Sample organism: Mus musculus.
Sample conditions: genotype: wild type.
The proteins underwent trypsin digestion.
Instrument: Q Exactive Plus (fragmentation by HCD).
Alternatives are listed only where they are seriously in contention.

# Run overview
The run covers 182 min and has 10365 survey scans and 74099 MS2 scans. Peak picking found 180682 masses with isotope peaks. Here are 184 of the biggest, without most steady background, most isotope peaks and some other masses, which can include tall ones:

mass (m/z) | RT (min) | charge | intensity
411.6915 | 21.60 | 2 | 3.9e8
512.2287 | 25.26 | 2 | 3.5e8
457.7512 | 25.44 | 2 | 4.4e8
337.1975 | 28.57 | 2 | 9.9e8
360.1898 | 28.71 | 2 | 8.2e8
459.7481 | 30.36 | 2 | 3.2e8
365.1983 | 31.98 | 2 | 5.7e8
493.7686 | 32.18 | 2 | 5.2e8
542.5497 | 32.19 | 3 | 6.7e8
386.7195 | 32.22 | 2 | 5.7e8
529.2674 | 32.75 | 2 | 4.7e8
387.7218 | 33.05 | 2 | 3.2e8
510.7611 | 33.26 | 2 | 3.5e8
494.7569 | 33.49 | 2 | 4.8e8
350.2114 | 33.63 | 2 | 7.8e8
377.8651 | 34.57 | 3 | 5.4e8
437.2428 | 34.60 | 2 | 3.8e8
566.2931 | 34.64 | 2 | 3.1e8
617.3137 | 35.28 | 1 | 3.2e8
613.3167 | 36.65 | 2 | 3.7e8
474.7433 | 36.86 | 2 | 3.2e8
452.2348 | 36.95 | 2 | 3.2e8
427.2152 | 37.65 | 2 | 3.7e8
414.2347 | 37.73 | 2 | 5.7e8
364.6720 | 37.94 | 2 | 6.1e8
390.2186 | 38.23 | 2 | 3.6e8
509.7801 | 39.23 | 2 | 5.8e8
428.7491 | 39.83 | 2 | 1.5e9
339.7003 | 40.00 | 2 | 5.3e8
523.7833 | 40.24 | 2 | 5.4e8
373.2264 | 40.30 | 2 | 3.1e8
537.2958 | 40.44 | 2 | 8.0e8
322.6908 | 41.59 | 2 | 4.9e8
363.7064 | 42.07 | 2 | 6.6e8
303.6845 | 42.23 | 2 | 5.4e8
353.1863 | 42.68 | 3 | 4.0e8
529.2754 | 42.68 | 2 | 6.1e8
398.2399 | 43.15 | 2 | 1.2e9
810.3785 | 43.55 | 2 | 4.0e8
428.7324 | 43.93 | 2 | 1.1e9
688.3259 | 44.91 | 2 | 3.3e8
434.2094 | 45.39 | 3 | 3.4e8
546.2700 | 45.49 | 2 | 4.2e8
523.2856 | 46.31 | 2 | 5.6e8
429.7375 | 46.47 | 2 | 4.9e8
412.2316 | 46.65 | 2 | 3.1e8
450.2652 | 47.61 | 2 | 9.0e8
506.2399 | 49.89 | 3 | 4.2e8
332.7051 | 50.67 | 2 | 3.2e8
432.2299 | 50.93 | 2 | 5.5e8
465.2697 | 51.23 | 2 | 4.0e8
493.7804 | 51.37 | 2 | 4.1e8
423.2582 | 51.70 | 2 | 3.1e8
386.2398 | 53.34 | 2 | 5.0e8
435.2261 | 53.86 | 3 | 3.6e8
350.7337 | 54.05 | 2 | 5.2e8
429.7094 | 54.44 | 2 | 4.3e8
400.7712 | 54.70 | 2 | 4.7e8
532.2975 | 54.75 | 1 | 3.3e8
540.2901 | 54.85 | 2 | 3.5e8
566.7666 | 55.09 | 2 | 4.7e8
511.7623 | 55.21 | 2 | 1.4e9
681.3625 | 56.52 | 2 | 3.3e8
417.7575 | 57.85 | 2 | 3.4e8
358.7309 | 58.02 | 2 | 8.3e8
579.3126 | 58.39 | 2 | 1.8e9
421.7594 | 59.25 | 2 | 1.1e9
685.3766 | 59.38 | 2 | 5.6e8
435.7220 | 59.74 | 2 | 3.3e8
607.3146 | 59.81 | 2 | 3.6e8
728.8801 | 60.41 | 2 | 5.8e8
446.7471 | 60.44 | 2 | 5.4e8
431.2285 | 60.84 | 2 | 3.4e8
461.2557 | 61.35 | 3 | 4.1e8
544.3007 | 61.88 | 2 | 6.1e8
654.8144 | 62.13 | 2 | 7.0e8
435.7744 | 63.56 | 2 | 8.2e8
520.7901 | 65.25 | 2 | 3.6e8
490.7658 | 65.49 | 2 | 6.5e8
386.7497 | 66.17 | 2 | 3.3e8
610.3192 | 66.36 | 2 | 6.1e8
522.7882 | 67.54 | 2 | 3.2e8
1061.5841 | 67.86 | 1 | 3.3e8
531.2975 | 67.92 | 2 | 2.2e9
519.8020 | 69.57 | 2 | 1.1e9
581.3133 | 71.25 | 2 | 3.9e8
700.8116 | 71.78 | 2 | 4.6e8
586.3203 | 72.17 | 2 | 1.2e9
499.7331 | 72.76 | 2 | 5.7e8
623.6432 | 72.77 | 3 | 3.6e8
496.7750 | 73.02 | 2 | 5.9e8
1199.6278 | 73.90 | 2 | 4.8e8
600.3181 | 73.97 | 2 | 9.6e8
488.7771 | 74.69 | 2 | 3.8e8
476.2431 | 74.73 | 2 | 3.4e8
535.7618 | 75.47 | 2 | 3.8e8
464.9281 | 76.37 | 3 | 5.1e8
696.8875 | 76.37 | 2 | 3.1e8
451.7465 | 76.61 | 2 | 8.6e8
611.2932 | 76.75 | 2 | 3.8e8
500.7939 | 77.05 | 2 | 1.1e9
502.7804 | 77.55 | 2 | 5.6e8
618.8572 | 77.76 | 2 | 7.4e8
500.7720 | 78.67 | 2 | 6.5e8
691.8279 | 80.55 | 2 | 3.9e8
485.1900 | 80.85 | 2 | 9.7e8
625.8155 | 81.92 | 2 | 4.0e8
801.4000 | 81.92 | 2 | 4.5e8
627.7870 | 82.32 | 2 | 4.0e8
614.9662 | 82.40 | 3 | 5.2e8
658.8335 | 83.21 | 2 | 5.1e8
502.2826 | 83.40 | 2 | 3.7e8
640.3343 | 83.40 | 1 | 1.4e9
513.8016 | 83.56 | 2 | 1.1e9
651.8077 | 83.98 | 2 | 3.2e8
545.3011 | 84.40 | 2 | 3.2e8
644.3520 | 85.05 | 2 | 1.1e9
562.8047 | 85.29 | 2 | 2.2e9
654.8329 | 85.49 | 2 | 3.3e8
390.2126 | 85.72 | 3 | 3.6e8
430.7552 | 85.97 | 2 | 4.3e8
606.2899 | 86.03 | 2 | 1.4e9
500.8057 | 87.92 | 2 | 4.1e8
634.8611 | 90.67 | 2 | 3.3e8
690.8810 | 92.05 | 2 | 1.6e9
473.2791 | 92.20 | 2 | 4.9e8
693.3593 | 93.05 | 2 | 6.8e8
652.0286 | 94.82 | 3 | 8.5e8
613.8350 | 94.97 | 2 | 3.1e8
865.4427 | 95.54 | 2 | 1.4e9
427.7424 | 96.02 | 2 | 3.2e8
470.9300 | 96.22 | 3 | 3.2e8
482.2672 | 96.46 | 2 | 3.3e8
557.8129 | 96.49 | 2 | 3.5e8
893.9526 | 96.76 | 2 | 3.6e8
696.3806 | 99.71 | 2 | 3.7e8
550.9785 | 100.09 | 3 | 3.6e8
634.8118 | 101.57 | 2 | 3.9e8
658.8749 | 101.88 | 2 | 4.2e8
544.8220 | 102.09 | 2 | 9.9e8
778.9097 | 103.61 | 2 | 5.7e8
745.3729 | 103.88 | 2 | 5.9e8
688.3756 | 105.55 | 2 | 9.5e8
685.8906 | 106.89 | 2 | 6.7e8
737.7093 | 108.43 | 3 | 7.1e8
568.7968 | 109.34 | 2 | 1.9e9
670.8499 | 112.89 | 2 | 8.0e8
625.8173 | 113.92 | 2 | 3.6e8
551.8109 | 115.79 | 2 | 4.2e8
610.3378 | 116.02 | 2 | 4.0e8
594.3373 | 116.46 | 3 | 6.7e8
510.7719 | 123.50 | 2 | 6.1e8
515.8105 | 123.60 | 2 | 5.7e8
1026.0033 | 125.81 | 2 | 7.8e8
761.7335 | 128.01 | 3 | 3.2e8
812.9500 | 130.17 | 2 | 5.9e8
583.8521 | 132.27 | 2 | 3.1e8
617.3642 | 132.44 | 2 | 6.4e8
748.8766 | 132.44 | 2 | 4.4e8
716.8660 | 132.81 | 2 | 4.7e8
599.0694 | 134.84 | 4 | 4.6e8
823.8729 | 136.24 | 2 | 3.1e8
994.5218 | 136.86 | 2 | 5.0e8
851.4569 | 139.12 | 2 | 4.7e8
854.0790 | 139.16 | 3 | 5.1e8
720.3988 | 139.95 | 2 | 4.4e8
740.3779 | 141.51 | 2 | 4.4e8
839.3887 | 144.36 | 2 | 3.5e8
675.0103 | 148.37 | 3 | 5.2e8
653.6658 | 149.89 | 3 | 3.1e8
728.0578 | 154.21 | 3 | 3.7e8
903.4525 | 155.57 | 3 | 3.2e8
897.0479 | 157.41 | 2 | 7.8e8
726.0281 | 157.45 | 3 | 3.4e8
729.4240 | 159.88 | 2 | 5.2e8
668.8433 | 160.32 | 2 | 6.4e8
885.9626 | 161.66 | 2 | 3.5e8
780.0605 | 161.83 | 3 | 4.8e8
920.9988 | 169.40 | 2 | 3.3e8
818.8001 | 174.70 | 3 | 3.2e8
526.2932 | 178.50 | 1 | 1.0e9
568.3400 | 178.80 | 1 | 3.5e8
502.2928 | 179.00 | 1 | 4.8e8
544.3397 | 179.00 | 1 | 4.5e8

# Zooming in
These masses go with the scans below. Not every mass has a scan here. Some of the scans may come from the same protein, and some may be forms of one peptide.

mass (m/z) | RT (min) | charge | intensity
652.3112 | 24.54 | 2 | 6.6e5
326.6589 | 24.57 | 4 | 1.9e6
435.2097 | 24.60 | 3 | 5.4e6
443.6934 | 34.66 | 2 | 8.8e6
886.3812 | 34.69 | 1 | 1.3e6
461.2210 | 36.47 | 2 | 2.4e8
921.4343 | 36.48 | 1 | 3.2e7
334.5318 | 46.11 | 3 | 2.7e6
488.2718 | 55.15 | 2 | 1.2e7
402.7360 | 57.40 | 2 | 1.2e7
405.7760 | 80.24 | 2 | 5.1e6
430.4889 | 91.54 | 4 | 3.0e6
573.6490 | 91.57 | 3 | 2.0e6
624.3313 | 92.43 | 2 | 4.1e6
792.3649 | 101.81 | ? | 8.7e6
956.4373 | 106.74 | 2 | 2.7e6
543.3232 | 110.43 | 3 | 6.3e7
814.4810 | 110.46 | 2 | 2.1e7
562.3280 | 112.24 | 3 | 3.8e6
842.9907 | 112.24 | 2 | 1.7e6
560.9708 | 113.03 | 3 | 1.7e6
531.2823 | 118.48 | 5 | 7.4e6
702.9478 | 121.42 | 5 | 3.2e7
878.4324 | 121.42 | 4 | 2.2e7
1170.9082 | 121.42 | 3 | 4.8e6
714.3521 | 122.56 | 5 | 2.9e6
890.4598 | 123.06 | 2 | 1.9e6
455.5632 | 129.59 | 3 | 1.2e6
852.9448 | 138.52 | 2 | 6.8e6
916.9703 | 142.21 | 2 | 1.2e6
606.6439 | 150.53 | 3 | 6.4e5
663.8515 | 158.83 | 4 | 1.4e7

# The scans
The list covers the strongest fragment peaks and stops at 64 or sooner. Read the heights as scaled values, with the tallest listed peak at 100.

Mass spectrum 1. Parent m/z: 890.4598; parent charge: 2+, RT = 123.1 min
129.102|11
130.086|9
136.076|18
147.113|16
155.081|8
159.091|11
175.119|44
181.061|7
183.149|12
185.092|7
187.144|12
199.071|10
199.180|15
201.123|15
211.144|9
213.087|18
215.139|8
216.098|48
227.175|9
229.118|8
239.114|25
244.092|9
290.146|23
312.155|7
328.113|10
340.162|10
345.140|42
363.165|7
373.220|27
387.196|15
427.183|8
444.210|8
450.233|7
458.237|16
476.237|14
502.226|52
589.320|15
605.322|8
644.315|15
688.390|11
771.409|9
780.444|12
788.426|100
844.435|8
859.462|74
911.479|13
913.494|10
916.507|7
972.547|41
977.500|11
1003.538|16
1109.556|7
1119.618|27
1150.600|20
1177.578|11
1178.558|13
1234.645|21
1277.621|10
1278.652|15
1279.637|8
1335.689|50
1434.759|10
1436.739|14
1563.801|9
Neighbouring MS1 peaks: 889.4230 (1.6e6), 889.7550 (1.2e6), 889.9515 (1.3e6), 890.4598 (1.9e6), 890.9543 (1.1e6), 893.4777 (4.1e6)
Putative peptide: ETLGTGAFSEVVLAEEK, 90%
Interpreted peaks:
ion	m/z
y10	1150.60
b2-H2O	213.09
y1	147.11
y9	1003.54
y12	1278.65
y5	589.32
y4	476.24
y14	1436.74
y6	688.39
y1-H2O	129.10
y1-NH3	130.09
y8	916.51
y8-NH3^2	450.23
Apparently also in the isolation window: SQEVTDFLAPLQTSSR (2+), giving y1 175.12, b2 216.10, b3 345.14, b4 444.21, y7 788.43, y8 859.46, y9 972.55, y10 1119.62, y11 1234.65, y12 1335.69, y13 1434.76, y14 1563.80

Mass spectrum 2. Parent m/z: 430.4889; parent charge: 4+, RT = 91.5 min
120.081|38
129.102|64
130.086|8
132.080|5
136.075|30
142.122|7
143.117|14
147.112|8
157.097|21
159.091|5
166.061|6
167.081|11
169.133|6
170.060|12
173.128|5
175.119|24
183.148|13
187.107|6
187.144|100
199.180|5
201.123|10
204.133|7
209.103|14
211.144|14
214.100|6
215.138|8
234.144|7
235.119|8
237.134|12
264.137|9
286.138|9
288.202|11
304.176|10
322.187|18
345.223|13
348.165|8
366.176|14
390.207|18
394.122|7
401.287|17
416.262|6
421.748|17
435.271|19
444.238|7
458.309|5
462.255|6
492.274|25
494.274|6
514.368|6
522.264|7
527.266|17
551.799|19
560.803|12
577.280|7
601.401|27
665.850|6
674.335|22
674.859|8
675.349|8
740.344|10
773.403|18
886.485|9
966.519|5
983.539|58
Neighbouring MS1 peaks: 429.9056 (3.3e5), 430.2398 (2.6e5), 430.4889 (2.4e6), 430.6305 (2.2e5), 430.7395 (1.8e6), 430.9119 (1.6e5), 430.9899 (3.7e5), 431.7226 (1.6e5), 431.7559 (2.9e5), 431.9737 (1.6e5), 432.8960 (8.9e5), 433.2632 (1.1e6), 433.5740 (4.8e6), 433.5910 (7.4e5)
Putative peptide: TLGVEVHPLVFHTNR, 99%
Interpreted peaks:
ion	m/z
a2	187.14
int(GV-CO)	129.10
y8	983.54
imm. F	120.08
y8^2	492.27
y1	175.12
y5	674.34
int(GV)	157.10
y9-H2O^2	551.80
y3	390.21
y6	773.40
y4	527.27
int(PL)	211.14
int(EVH)	366.18
int(PL-CO)	183.15
y9^2	560.80
int(VH)	237.13
y7	886.49
int(GVE)	286.14
y4^2	264.14
b2	215.14
int(EVH-H2O)	348.17
int(HP)	235.12
y11^2	674.86
y11-H2O^2	665.85
y8-NH3	966.52

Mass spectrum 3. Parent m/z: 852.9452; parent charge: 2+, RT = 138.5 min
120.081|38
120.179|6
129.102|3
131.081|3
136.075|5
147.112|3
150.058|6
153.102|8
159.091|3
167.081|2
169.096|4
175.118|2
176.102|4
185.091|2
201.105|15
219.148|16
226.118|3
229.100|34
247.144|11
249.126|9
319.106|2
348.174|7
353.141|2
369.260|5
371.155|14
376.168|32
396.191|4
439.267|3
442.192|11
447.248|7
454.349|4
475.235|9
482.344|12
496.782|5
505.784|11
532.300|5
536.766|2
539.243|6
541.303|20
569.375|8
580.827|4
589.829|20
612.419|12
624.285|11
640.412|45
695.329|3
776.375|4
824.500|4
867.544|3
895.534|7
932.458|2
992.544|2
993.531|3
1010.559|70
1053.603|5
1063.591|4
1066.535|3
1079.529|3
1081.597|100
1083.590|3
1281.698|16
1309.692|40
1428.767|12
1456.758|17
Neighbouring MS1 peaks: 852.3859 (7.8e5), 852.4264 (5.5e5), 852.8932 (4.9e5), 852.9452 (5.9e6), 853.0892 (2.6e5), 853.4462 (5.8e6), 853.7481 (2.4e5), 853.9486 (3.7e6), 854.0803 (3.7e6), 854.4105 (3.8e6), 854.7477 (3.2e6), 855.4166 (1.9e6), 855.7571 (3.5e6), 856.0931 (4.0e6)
Putative peptide: RVIISAPSADAPMFVM, 99%
Interpreted peaks:
ion	m/z
b11	1081.60
b10	1010.56
b6	640.41
b13	1309.69
imm. F	120.08
int(PM)	229.10
int(PMF)	376.17
b11^2	541.30
b12^2	589.83
b14	1456.76
int(FV-CO)	219.15
a13	1281.70
int(PM-CO)	201.11
int(PSAD)	371.16
a6	612.42
a14	1428.77
b4	482.34
int(FV)	247.14
b10^2	505.78
y5	624.29
int(PSADA)	442.19
y2	249.13
int(PMFV)	475.24
b5	569.38
b9	895.53
y1	150.06
int(PSADAP)	539.24
b11-H2O^2	532.30
b10-H2O^2	496.78
a11	1053.60
b3	369.26
b11-H2O	1063.59
y3	396.19
b8	824.50
int(AP)	169.10
a4	454.35
b12-H2O^2	580.83
b10-NH3	993.53
b9-H2O^2	439.27
a9	867.54
y6	695.33
int(PS)	185.09
int(PS-H2O)	167.08
b10-H2O	992.54

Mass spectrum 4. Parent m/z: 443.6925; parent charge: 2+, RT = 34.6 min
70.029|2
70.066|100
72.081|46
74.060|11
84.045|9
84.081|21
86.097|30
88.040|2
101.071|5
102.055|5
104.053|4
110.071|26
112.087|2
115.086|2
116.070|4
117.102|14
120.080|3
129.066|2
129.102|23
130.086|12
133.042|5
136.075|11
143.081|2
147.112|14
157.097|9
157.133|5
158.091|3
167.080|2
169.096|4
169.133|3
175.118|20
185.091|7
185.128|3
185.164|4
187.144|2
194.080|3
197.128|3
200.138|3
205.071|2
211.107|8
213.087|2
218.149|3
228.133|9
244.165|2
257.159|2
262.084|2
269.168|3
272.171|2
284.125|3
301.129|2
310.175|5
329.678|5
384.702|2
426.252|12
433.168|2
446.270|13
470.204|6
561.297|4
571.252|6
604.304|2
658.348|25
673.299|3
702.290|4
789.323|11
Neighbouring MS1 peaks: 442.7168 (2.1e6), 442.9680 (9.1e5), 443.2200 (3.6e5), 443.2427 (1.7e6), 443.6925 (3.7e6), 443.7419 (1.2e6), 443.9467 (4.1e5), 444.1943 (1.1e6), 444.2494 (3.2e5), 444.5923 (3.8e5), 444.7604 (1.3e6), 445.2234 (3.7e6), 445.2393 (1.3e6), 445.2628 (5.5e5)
Putative peptide: PSMTC[Carbamidomethyl]YK, 99%
Interpreted peaks:
ion	m/z
imm. P	70.07
y1-H2O	129.10
imm. K-NH3	84.08
y1	147.11
y1-NH3	130.09
imm. Y	136.08
imm. T	74.06
y6	789.32
a2	157.10
b2	185.09
y4	571.25
y3	470.20
y2	310.18
imm. C(cam)	133.04
y5	702.29
imm. M	104.05
b2-H2O	167.08

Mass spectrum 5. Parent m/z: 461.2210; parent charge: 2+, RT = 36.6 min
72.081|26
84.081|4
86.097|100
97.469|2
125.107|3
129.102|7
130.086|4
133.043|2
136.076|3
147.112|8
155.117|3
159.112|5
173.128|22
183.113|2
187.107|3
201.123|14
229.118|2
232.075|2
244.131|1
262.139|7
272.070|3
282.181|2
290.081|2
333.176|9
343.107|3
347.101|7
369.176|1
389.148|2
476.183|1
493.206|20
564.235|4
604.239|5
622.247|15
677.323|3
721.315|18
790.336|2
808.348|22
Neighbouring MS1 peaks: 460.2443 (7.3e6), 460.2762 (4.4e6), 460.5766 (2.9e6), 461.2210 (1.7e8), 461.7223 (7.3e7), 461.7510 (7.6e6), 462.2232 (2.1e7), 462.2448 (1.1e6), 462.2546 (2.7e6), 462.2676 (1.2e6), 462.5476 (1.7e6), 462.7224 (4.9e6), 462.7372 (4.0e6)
Putative peptide: LSVEC[Carbamidomethyl]AN[Deamidated]K, 99%
Interpreted peaks:
ion	m/z
imm. L/I	86.10
imm. V	72.08
a2	173.13
y7	808.35
y4	493.21
y6	721.32
y5	622.25
b2	201.12
y3	333.18
y1	147.11
y2	262.14
int(C[Carbamidomethyl]AN[Deamidated])	347.10
y1-H2O	129.10
int(SV-CO)	159.11
y5-H2O	604.24
imm. K-NH3	84.08
y1-NH3	130.09
int(SV)	187.11
int(EC[Carbamidomethyl]-H2O)	272.07
int(EC[Carbamidomethyl])	290.08
int(VE)	229.12
int(C[Carbamidomethyl]A)	232.08
y7-H2O	790.34
imm. C(cam)	133.04
b2-H2O	183.11
b3-H2O	282.18
int(VEC[Carbamidomethyl])	389.15
y4-NH3	476.18

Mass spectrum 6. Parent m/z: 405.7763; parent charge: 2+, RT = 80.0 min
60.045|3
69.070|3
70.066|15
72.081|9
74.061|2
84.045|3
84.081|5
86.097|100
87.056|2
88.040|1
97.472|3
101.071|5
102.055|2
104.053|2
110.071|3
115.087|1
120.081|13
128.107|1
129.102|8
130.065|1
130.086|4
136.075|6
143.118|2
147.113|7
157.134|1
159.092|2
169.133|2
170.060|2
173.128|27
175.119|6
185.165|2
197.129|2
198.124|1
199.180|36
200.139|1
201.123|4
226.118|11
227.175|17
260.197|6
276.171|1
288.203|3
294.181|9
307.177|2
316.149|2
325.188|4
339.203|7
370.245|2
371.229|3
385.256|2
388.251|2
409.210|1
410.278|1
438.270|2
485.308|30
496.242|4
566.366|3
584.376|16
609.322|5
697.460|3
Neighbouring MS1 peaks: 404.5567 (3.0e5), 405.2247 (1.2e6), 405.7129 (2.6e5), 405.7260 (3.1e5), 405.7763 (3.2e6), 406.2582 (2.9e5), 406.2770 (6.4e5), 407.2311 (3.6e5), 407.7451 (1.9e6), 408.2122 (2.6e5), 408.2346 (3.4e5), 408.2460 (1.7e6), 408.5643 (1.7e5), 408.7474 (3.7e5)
Putative peptide: IIVPQLK, 99%
Interpreted peaks:
ion	m/z
imm. L/I	86.10
a2	199.18
y4	485.31
b2	227.18
y5	584.38
imm. P	70.07
int(PQ)	226.12
imm. V	72.08
y1-H2O	129.10
y1	147.11
int(PQL)	339.20
y2	260.20
imm. K-NH3	84.08
imm. Q	101.07
y1-NH3	130.09
int(VPQ)	325.19
imm. Q-NH3	84.05
y6	697.46
y3-NH3	371.23
int(VP-CO)	169.13
int(IVPQ)	438.27
y3	388.25
y3-H2O	370.25
int(VP)	197.13
int(PQ-CO)	198.12

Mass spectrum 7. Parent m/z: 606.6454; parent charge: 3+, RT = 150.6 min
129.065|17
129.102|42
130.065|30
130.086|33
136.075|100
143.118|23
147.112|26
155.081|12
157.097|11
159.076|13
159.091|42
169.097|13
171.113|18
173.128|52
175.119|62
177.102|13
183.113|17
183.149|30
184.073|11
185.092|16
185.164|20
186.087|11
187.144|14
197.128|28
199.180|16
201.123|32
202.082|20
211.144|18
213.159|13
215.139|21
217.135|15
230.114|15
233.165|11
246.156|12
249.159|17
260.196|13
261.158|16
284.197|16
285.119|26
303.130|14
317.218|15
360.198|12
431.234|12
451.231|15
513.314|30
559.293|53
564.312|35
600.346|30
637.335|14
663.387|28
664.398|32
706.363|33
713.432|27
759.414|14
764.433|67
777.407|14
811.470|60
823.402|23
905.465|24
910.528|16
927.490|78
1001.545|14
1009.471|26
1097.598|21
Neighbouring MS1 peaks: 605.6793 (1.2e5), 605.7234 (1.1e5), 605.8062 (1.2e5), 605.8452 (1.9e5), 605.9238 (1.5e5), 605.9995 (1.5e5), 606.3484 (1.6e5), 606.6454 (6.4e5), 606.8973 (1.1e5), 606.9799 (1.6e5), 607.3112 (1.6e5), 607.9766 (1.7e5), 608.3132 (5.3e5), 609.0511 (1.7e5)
Putative peptide: ENTLN[Deamidated]QLVGAAFGAAGQR, 30% or EN[Deamidated]TLNQLVGAAFGAAGQR, 25% or ENTLNQLVGAAFGAAGQR at M+1, 10% or ENTLNQ[Deamidated]LVGAAFGAAGQR, 10%
Interpreted peaks (first sequence):
ion	m/z
y1	175.12
y6	559.29
y7	706.36
y10	905.47
y8	777.41
y4	431.23
y3	360.20

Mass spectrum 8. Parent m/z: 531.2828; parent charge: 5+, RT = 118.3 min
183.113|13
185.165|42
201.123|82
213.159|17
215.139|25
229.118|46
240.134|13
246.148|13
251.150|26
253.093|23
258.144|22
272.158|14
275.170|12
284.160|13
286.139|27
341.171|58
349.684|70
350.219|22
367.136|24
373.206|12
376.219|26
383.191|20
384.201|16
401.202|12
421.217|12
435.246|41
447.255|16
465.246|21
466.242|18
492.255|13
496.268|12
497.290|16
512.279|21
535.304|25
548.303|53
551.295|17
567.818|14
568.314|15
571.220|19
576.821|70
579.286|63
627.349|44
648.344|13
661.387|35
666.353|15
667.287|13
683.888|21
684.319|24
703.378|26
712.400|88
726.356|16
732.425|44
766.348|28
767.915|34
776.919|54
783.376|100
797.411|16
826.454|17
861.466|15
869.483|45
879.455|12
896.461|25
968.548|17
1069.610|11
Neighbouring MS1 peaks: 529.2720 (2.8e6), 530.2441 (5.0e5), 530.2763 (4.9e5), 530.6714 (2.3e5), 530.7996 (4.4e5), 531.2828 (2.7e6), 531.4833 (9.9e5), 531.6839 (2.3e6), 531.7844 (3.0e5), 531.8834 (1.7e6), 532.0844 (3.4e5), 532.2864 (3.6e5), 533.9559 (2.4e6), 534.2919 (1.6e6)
Putative peptide: VIHDNFGIVE[Carbamidomethyl]GLMTTVHAITATQK, 45% or VIHDNFGIVEGLM[Carbamidomethyl]TTVHAITATQK, 25%
Too few site-determining ions to place the modification firmly.
Interpreted peaks (first sequence):
ion	m/z
b7	783.38
int(TV)	201.12
y11-H2O^2	576.82
b5	579.29
y5	548.30
y8	869.48
y7	732.43
a2	185.17
y8^2	435.25
y6	661.39
b7-NH3	766.35
int(VE[Carbamidomethyl])	286.14
int(IH)	251.15
y3	376.22
b8	896.46
y10^2	535.30
int(IT)	215.14
int(HDN)	367.14
int(HD)	253.09
y2-NH3	258.14
b3	350.22
b4	465.25
b7-H2O^2	383.19
a5	551.30
b2	213.16
y9	968.55
y4	447.26
b6	726.36
int(TV-H2O)	183.11
y2	275.17

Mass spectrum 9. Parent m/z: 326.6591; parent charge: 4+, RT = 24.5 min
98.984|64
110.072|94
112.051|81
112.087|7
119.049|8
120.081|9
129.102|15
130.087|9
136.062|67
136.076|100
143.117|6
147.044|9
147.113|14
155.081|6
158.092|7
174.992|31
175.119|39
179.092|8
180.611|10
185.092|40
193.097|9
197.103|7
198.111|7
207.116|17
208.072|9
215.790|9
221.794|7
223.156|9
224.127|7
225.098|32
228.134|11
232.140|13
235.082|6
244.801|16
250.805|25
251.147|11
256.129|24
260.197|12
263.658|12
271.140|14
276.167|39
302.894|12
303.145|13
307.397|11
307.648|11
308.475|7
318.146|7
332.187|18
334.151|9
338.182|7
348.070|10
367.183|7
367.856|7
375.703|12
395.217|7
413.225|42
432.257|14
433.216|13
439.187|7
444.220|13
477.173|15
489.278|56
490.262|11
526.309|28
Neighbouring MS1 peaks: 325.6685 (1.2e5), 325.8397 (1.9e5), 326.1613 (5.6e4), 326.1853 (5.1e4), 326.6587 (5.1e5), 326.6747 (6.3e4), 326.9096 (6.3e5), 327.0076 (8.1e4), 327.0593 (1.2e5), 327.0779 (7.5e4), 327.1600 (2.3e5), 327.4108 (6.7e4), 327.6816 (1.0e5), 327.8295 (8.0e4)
Putative peptide: DSHVDSHLHTR, 99%
Interpreted peaks:
ion	m/z
imm. H	110.07
y3	413.23
y2	276.17
y1	175.12
y4	526.31
y6^3	250.81
y5^2	332.19
y3^2	207.12
y7^2	433.22
y4^2	263.66
y6^2	375.70
y3-H2O	395.22
y9^3	367.86
int(SHL)	338.18
y5^3	221.79
y1-NH3	158.09
imm. R-NH3	112.09
y3-H2O^2	198.11

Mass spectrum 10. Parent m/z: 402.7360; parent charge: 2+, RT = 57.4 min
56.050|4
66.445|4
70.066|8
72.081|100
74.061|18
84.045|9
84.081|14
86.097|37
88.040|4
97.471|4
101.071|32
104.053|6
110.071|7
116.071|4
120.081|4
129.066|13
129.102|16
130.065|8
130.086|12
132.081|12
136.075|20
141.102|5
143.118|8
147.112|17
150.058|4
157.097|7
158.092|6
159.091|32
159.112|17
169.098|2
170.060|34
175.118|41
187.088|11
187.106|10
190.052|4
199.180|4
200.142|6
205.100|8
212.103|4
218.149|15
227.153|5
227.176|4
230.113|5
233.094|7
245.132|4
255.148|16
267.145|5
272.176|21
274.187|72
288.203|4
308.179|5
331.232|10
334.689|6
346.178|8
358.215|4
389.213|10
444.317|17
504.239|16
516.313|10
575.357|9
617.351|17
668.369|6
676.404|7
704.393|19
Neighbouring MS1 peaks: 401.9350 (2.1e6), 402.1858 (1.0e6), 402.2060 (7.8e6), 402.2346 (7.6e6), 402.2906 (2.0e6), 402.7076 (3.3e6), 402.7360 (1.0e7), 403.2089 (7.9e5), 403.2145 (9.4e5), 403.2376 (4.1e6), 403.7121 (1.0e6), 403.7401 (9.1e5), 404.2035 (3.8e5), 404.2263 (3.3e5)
Putative peptide: GATMLLAK, 99%
Interpreted peaks:
ion	m/z
imm. L/I	86.10
a2	101.07
imm. T	74.06
y4	444.32
y1	147.11
y1-H2O	129.10
y2	218.15
imm. K-NH3	84.08
b2	129.07
y1-NH3	130.09
y3	331.23
y5	575.36
int(TML)	346.18
y6	676.40
imm. M	104.05
b3	230.11
int(MLL)	358.22
b3-H2O	212.10

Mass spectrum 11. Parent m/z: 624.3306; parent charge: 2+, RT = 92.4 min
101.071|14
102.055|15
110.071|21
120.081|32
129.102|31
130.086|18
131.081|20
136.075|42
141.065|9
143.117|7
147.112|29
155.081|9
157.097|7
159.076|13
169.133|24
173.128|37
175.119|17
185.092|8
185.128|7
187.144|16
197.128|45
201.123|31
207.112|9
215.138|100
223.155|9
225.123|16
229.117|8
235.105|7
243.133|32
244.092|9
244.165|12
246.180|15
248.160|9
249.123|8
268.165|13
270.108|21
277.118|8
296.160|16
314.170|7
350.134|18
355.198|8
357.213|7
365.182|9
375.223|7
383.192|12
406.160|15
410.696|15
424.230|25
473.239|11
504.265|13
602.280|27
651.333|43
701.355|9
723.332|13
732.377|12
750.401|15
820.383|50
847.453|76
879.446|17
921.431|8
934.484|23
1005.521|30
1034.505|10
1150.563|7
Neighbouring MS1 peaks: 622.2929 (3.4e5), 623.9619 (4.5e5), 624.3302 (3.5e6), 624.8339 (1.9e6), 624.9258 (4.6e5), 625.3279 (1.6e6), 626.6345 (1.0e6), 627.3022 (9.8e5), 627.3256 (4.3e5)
Putative peptide: ELASPVFEEVK, 99%
Interpreted peaks:
ion	m/z
a2	215.14
y7	847.45
int(PV)	197.13
y5	651.33
imm. F	120.08
b2	243.13
y1-H2O	129.10
int(EV-CO)	201.12
y9	1005.52
y1	147.11
int(PVFEE)	602.28
y7^2	424.23
int(PV-CO)	169.13
y8	934.48
int(AS-CO)	131.08
y1-NH3	130.09
b3-H2O	296.16
b2-H2O	225.12
y2	246.18
a1	102.06
y6	750.40
int(FEE)	406.16
int(AS)	159.08
y4	504.27
b4-H2O	383.19
int(PVFE)	473.24
int(AS-H2O)	141.07
int(ASPV)	355.20
int(FE-CO)	249.12
int(EV)	229.12
int(SP)	185.09
int(FE)	277.12
int(SP-CO)	157.10
int(LA)	185.13
y3	375.22
b3	314.17
y3-H2O	357.21

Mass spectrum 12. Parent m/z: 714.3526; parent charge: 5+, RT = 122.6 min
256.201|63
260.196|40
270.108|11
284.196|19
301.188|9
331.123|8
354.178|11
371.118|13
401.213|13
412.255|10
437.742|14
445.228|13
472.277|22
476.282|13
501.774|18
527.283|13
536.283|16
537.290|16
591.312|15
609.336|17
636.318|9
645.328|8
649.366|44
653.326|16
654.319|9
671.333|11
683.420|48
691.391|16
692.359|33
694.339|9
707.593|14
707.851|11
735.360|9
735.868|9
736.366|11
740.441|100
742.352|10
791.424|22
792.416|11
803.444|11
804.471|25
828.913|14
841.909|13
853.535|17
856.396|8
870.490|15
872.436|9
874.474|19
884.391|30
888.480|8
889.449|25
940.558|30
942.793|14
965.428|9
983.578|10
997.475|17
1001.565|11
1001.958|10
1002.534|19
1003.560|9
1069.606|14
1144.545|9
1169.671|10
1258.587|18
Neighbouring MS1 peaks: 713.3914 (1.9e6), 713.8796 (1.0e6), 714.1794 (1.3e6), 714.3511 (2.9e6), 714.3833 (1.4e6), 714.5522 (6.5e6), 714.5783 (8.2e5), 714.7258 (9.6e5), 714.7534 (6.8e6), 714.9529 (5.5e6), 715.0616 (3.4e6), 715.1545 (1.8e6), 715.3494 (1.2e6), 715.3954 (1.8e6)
Putative peptide: [Carbamidomethyl]-LLQDSGAPDGTLNIIHGQHDAVNFIC[Carbamidomethyl]DHPDIK, 40%
Interpreted peaks:
ion	m/z
a2	256.20
y2	260.20
y7	884.39
y4	472.28
b2	284.20
y10	1258.59
y8	997.48
y5	609.34
b6-H2O	653.33
y25^3	942.79
b4	527.28
int(PDG)	270.11
b6	671.33
b3	412.26
y17^2	1001.96
y9	1144.55
int(QDS)	331.12

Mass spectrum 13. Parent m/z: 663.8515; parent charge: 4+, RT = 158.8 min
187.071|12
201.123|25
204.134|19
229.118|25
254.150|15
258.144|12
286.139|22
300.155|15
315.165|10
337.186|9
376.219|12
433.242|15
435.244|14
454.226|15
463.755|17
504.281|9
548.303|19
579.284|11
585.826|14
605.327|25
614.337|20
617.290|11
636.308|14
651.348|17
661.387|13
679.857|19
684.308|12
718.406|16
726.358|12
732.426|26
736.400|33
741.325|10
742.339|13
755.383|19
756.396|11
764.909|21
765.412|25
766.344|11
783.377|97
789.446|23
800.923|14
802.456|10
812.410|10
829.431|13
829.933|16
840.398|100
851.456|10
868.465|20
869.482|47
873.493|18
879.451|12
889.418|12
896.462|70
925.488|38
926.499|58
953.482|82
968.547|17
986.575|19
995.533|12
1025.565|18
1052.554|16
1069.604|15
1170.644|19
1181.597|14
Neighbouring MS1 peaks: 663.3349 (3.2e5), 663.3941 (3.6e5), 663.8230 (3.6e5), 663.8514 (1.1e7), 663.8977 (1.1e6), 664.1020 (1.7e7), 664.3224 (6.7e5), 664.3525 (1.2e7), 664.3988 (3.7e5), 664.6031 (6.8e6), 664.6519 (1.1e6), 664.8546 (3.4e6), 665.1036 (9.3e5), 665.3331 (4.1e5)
Putative peptide: no peptide assigned

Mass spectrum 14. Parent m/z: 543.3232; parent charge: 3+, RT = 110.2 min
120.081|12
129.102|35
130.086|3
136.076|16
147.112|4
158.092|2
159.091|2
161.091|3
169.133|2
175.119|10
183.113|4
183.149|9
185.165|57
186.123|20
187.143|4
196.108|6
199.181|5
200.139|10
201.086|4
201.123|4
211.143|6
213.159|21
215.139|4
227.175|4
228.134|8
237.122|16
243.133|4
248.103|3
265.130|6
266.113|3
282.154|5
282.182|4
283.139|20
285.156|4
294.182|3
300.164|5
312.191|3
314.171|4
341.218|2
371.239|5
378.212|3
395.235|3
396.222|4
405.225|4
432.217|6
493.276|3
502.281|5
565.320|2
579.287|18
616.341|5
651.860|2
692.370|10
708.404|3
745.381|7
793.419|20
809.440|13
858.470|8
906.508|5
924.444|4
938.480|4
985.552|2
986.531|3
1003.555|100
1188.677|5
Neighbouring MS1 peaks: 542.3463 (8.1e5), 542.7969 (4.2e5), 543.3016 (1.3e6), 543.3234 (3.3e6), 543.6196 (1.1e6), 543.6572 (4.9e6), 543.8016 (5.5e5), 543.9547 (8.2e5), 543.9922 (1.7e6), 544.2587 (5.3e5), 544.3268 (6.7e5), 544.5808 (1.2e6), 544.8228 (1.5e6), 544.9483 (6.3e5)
Putative peptide: LVINGKPITIFQER, 99%
Interpreted peaks:
ion	m/z
y8	1003.56
a2	185.17
b2	213.16
y6	793.42
int(GK)	186.12
y4	579.29
imm. F	120.08
y1	175.12
int(IN-CO)	200.14
y5	692.37
int(PI-CO)	183.15
int(IN)	228.13
y3	432.22
int(PI)	211.14
y7	906.51
int(NGK)	300.16
y10	1188.68
y8^2	502.28
int(IT)	215.14
int(IT-CO)	187.14
int(ING)	285.16
y8-NH3	986.53
int(PIT)	312.19
y12^2	708.40
int(PIT-H2O)	294.18
y8-H2O^2	493.28
y11^2	651.86
y1-NH3	158.09
y8-H2O	985.55

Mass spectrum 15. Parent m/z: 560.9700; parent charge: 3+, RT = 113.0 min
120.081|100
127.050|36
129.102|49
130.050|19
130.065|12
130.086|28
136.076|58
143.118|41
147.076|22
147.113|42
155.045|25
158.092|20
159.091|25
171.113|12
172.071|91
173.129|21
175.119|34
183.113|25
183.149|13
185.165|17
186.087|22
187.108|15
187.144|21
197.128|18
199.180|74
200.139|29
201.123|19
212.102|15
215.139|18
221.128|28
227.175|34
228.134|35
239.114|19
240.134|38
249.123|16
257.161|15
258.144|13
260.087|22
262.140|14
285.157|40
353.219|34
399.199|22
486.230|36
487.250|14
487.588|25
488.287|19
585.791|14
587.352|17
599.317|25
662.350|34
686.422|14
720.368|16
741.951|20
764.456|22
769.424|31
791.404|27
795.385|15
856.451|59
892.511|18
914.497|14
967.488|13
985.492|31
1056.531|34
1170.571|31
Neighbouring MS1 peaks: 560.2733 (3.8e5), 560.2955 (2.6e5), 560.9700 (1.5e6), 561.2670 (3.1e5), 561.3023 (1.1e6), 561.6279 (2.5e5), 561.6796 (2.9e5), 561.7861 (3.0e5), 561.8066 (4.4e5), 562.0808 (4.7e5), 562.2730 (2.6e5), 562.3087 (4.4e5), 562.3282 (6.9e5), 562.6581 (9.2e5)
Putative peptide: GNLLINAESGLLSHDK, 99%
Interpreted peaks:
ion	m/z
b2	172.07
y8	856.45
y1-H2O	129.10
y1	147.11
b3	285.16
int(SGL-H2O)	240.13
y4	486.23
y10	1056.53
y9	985.49
y11	1170.57
y7	769.42
y1-NH3	130.09
y5	599.32
b2-NH3	155.05
y3	399.20
a3	257.16
y2	262.14
y11^2	585.79
int(SGL)	258.14
y9-H2O	967.49

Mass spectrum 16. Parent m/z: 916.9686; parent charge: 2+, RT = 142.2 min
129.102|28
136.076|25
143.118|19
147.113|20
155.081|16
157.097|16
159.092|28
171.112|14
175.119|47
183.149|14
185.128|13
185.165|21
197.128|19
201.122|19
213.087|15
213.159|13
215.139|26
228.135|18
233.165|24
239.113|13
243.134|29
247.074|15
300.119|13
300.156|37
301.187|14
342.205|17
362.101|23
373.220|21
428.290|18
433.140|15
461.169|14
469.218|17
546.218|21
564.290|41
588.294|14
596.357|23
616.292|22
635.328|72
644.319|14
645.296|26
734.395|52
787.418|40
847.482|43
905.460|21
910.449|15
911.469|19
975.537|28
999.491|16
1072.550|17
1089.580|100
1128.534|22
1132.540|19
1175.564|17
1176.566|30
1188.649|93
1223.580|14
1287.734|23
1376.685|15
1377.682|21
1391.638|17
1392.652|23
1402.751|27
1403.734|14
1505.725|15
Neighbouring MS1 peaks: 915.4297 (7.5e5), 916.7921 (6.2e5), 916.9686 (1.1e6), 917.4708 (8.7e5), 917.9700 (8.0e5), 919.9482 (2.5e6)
Putative peptide: LADMDVVNQLVAGGQFR, 99%
Interpreted peaks:
ion	m/z
y10	1089.58
y11	1188.65
y6	635.33
y7	734.40
y1	175.12
y8	847.48
y5	564.29
b3	300.16
y9	975.54
y13	1402.75
b6	645.30
y12	1287.73
int(DMD)	362.10
int(LV-CO)	185.17
b5	546.22
int(VA-CO)	143.12
int(VAG)	228.14
y10-NH3	1072.55
int(ADMD)	433.14
int(DM)	247.07
int(DMDV)	461.17
int(VA)	171.11
b2	185.13
int(LV)	213.16

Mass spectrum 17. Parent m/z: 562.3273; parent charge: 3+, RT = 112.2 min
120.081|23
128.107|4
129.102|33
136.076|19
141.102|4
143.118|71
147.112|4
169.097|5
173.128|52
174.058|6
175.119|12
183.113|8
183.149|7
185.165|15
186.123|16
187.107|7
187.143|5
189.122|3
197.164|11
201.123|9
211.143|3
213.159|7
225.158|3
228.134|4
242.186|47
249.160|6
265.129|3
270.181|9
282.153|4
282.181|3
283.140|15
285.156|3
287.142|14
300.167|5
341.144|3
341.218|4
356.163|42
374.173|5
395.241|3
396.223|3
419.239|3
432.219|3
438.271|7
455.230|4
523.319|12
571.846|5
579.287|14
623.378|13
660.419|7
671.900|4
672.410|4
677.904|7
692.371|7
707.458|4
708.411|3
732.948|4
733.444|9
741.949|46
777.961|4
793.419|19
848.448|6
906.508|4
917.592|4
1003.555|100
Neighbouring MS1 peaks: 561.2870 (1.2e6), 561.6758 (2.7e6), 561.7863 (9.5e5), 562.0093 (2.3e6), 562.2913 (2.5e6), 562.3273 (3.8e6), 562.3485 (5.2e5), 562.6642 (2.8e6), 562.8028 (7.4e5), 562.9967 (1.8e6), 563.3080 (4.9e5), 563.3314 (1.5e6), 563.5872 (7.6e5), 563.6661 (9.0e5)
Relative to scan 14, this peptide measures about 57.01 Da heavier. The peaks in common include scan 14's y1, y3, y4, y5, y6, y7 and y8.
Putative peptide: [Carbamidomethyl]-LVINGKPITIFQER, 70%
Interpreted peaks:
ion	m/z
y8	1003.56
a1	143.12
a2	242.19
imm. F	120.08
y6	793.42
int(GK)	186.12
int(VI-CO)	185.17
y4	579.29
y1	175.12
b2	270.18
int(VI)	213.16
int(PI-CO)	183.15
b8-NH3^2	438.27
y5	692.37
int(NGK)	300.17
int(IN)	228.13
y7	906.51
int(ING)	285.16
y3	432.22
int(PI)	211.14

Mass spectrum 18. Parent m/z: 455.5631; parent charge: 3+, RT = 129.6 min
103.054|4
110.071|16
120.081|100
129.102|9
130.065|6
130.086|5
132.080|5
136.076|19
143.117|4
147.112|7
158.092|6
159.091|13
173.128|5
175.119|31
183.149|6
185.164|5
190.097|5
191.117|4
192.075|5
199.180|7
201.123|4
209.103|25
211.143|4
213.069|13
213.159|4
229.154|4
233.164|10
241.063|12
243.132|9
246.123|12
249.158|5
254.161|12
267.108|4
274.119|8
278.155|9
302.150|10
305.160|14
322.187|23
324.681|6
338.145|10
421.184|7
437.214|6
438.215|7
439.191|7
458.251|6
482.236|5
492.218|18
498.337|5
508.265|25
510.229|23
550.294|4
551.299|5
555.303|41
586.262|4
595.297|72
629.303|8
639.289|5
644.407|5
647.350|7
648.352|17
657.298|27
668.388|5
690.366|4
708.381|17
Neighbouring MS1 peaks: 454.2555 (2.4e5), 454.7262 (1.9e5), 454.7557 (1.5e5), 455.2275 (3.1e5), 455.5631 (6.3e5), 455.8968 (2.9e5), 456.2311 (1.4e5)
Putative peptide: AHETAFLSWFR, 99%
Interpreted peaks:
ion	m/z
imm. F	120.08
y4	595.30
y1	175.12
b6	657.30
y3	508.27
b2	209.10
y2	322.19
b5	510.23
b5-H2O	492.22
y5	708.38
imm. H	110.07
y2-NH3	305.16
imm. W	159.09
y3-NH3^2	246.12
b3	338.15
a6	629.30
int(SW)	274.12
b4-H2O	421.18
b4	439.19
y1-NH3	158.09
b6-H2O	639.29
int(LS-CO)	173.13
a5	482.24
y5-H2O	690.37
int(HE)	267.11
int(LS)	201.12

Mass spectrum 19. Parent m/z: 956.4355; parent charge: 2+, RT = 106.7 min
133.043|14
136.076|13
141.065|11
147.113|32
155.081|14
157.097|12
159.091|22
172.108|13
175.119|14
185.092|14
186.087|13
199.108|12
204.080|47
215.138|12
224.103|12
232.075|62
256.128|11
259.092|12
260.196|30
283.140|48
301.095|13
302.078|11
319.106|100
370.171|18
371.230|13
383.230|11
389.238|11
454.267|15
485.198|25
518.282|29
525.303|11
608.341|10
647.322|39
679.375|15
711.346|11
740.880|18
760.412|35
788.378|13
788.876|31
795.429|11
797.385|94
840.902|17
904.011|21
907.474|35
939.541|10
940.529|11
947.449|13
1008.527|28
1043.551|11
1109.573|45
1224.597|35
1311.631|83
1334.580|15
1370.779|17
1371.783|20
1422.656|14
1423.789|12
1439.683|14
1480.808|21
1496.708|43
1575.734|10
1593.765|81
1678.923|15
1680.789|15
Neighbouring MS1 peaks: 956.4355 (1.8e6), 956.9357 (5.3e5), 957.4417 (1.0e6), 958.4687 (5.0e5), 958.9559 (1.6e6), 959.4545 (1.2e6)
Putative peptide: C[Carbamidomethyl]ASPGQSDTTFLEEELK, 99%
Interpreted peaks:
ion	m/z
b3	319.11
y14^2	797.39
y11	1311.63
y14	1593.77
b2	232.08
int(PGQ)	283.14
a2	204.08
y9	1109.57
y13	1496.71
y5	647.32
y7	907.47
y6	760.41
y10	1224.60
y1	147.11
y14-NH3^2	788.88
y2	260.20
y4	518.28
y8	1008.53
int(PGQSD)	485.20
int(SPGQ)	370.17
y15^2	840.90
y15	1680.79
y12	1439.68
int(SP)	185.09
int(PG)	155.08
a1	133.04
y12-NH3	1422.66
int(GQ)	186.09
y14-H2O^2	788.38
y3-H2O	371.23
b3-H2O	301.10
int(EE)	259.09
int(SP-CO)	157.10
y3	389.24
int(ASP)	256.13
y12-H2O^2	711.35

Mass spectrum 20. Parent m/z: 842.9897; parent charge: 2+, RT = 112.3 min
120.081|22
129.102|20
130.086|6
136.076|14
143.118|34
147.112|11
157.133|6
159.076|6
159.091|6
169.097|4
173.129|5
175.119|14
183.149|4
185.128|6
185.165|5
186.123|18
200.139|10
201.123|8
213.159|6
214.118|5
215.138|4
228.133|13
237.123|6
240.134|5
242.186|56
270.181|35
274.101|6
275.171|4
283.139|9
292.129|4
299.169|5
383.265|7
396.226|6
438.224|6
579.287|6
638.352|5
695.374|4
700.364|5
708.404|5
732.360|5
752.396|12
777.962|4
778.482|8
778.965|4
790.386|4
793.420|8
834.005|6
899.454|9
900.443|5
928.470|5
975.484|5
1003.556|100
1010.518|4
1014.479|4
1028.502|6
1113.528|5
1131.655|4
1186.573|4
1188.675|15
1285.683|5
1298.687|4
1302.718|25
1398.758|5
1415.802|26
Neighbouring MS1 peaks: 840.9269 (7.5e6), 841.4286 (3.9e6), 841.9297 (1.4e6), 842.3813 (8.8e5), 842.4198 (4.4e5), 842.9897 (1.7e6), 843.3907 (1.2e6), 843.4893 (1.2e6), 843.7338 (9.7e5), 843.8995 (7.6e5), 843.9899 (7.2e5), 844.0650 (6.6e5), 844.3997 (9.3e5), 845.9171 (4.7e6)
Compared with scan 14, this peptide measures about 57.02 Da heavier. The peaks in common include that scan's y1, y4, y6, y8, y10 and y12^2. Shifted by that mass: scan 14's b2 to 270.18.
Putative peptide: [Carbamidomethyl]-LVINGKPITIFQER, 65%
Interpreted peaks:
ion	m/z
y8	1003.56
a2	242.19
b2	270.18
a1	143.12
y12	1415.80
y11	1302.72
imm. F	120.08
int(GK)	186.12
y10	1188.68
y1	175.12
int(IN)	228.13
int(IN-CO)	200.14
y6	793.42
b3	383.27
int(VI)	213.16
y4	579.29
y12^2	708.40
y11-NH3	1285.68
int(VI-CO)	185.17
int(IT)	215.14
y9	1131.66

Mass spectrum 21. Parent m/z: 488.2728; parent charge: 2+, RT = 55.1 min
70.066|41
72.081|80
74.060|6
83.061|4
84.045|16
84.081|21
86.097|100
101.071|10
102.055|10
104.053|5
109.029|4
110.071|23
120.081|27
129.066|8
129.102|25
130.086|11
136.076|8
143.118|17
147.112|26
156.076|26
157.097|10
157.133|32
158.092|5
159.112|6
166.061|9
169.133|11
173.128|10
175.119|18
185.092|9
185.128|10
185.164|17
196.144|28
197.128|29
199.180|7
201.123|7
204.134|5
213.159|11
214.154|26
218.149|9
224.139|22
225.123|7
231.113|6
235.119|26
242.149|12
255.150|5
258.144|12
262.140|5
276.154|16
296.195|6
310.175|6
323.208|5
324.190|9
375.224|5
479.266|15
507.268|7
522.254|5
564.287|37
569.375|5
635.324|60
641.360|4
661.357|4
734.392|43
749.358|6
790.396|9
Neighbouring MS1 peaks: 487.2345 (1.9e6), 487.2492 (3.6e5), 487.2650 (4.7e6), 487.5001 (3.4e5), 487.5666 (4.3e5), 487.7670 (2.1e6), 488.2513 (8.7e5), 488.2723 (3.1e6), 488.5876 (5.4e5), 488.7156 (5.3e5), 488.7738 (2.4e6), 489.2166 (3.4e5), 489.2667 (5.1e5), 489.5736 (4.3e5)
Against scan 16, this peptide measures about 857.39 Da lighter. Recurring here: that scan's y1, y5, y6 and y7.
Putative peptide: QLVAGGQFR, 99%
Interpreted peaks:
ion	m/z
imm. L/I	86.10
imm. V	72.08
y6	635.32
y7	734.39
y5	564.29
imm. F	120.08
a2	214.15
b2-H2O	224.14
y1	175.12
int(LV-CO)	185.16
imm. Q-NH3	84.05
parent-H2O^2	479.27
b2	242.15
int(LV)	213.16
a1	101.07
b3-NH3	324.19
int(AG)	129.07
y4	507.27
b2-NH3	225.12
b3-H2O	323.21
y1-NH3	158.09

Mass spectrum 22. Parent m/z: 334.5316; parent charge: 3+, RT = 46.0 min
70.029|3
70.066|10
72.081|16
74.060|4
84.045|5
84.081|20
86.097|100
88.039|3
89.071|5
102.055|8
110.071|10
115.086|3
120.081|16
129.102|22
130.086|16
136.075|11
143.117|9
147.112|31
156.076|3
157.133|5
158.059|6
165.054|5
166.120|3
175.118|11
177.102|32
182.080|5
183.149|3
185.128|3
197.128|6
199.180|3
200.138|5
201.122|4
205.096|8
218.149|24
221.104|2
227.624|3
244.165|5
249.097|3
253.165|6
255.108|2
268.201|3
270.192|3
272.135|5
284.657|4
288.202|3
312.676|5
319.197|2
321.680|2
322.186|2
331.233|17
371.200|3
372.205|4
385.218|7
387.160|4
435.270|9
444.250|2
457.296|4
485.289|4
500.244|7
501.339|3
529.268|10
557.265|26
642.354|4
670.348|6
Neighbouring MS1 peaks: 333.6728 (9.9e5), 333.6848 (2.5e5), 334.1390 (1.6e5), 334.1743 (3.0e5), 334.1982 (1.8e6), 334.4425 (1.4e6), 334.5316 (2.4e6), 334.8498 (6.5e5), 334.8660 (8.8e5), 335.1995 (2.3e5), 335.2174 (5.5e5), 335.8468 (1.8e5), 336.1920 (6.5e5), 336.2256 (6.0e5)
Putative peptide: VPGATMLLAK at M+1, 90%
Interpreted peaks:
ion	m/z
imm. L/I	86.10
y1	147.11
y2	218.15
y1-H2O	129.10
imm. K-NH3	84.08
y3	331.23
y1-NH3	130.09
imm. V	72.08
imm. P	70.07
b2	197.13
y2-H2O	200.14
int(LA-CO)	157.13
y1^2	74.06
y2-NH3	201.12
int(LA)	185.13
y3^2	166.12

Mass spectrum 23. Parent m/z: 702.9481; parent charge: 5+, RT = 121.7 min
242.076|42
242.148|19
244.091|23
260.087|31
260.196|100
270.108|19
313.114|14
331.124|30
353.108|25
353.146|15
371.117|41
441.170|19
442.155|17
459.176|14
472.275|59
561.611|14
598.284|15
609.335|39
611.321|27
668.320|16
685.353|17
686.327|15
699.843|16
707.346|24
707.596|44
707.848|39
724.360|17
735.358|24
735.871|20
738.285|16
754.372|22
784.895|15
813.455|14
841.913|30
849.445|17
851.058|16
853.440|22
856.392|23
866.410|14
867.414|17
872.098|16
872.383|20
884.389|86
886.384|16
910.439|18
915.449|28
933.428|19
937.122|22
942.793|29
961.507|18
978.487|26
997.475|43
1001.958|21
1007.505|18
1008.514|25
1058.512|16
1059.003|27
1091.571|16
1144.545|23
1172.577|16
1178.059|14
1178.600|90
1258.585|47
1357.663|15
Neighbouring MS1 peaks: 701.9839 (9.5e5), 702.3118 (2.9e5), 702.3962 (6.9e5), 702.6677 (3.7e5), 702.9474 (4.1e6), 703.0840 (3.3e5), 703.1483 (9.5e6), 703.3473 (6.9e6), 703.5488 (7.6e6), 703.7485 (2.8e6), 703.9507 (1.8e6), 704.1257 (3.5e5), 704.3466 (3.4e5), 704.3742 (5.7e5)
Putative peptide: LLQDSGAPDGTLNIIHGQHDAVNFIC[Carbamidomethyl]DHPDIK, 90%
Interpreted peaks:
ion	m/z
y2	260.20
y7	884.39
y4	472.28
y10	1258.59
y8	997.48
int(DSG-H2O)	242.08
y5	609.34
int(DSG)	260.09
int(QDS)	331.12
y25^3	942.79
y9	1144.55
y17^2	1001.96
y16^2	933.43
int(PDG)	270.11
y24^3	910.44
y6	724.36
b7	685.35
y23^3	872.10
y18^2	1058.51
int(PDGTLN)	598.28
y11	1357.66
int(QDS-H2O)	313.11

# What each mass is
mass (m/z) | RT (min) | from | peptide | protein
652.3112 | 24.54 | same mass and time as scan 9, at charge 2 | DSHVDSHLHTR | Amt
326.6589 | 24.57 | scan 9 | DSHVDSHLHTR | Amt
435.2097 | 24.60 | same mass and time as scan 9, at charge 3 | DSHVDSHLHTR | Amt
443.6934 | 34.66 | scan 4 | PSMTC[Carbamidomethyl]YK | Aldh6a1
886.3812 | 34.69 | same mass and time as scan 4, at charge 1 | PSMTC[Carbamidomethyl]YK | Aldh6a1
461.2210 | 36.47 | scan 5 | LSVEC[Carbamidomethyl]AN[Deamidated]K | Syp
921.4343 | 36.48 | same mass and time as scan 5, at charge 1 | LSVEC[Carbamidomethyl]AN[Deamidated]K | Syp
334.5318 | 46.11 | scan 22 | VPGATMLLAK at M+1 | Aldh6a1
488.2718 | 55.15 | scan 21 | QLVAGGQFR | Syp
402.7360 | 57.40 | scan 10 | GATMLLAK | Aldh6a1
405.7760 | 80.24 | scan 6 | IIVPQLK | Amt
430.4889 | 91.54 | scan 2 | TLGVEVHPLVFHTNR | Ran
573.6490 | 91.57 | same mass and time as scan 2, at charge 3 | TLGVEVHPLVFHTNR | Ran
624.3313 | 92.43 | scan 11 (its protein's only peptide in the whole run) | ELASPVFEEVK | Wars2 (rests on one peptide)
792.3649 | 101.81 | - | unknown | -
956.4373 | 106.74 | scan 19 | C[Carbamidomethyl]ASPGQSDTTFLEEELK | Pgm2l1
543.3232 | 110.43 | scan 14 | LVINGKPITIFQER | Gapdh
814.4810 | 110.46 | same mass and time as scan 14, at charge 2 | LVINGKPITIFQER | Gapdh
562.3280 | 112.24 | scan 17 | [Carbamidomethyl]-LVINGKPITIFQER (uncertain) | Gapdh, if the peptide is right
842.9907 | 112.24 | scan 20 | [Carbamidomethyl]-LVINGKPITIFQER (uncertain) | Gapdh, if the peptide is right
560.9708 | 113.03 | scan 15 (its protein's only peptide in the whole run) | GNLLINAESGLLSHDK | Syt11 (rests on one peptide)
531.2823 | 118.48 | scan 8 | VIHDNFGIVE[Carbamidomethyl]GLMTTVHAITATQK (only a guess) | Gapdh, if the peptide is right
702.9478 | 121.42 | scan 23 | LLQDSGAPDGTLNIIHGQHDAVNFIC[Carbamidomethyl]DHPDIK | Aldh6a1
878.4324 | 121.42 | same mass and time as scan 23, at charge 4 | LLQDSGAPDGTLNIIHGQHDAVNFIC[Carbamidomethyl]DHPDIK | Aldh6a1
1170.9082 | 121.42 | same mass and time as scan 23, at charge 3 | LLQDSGAPDGTLNIIHGQHDAVNFIC[Carbamidomethyl]DHPDIK | Aldh6a1
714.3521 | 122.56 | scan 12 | [Carbamidomethyl]-LLQDSGAPDGTLNIIHGQHDAVNFIC[Carbamidomethyl]DHPDIK (only a guess) | Aldh6a1, if the peptide is right
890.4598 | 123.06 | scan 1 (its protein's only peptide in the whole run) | ETLGTGAFSEVVLAEEK | Camk1d (rests on one peptide)
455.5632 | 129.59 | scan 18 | AHETAFLSWFR | Tmem160
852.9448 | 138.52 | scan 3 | RVIISAPSADAPMFVM | Gapdh
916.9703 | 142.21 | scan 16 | LADMDVVNQLVAGGQFR | Syp
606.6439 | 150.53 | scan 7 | ENTLN[Deamidated]QLVGAAFGAAGQR (only a guess) | Aldh6a1, if the peptide is right
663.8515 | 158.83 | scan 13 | unknown | -

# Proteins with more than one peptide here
- Scans 3 and 14: 2 peptides of Glyceraldehyde-3-phosphate dehydrogenase (Gapdh, P16858). These scans cover residues 65-78 and 116-131 of its 333 residues. Scans 8, 17 and 20 may belong here too.
- Scans 4, 10, 22 and 23: 4 peptides of Methylmalonate-semialdehyde/malonate-semialdehyde dehydrogenase [acylating], mitochondrial (Aldh6a1, Q9EQ20). These scans cover residues 214-255 and 409-415 of its 535 residues. Scans 7 and 12 may belong here too.
- Scans 5, 16 and 21: 3 peptides of Synaptophysin (Syp, Q62277). These scans cover residues 4-20 and 53-60 of its 314 residues.
- Scans 6 and 9: 2 peptides of Aminomethyltransferase, mitochondrial (Amt, Q8CFA2). These scans cover residues 63-73 and 307-313 of its 403 residues.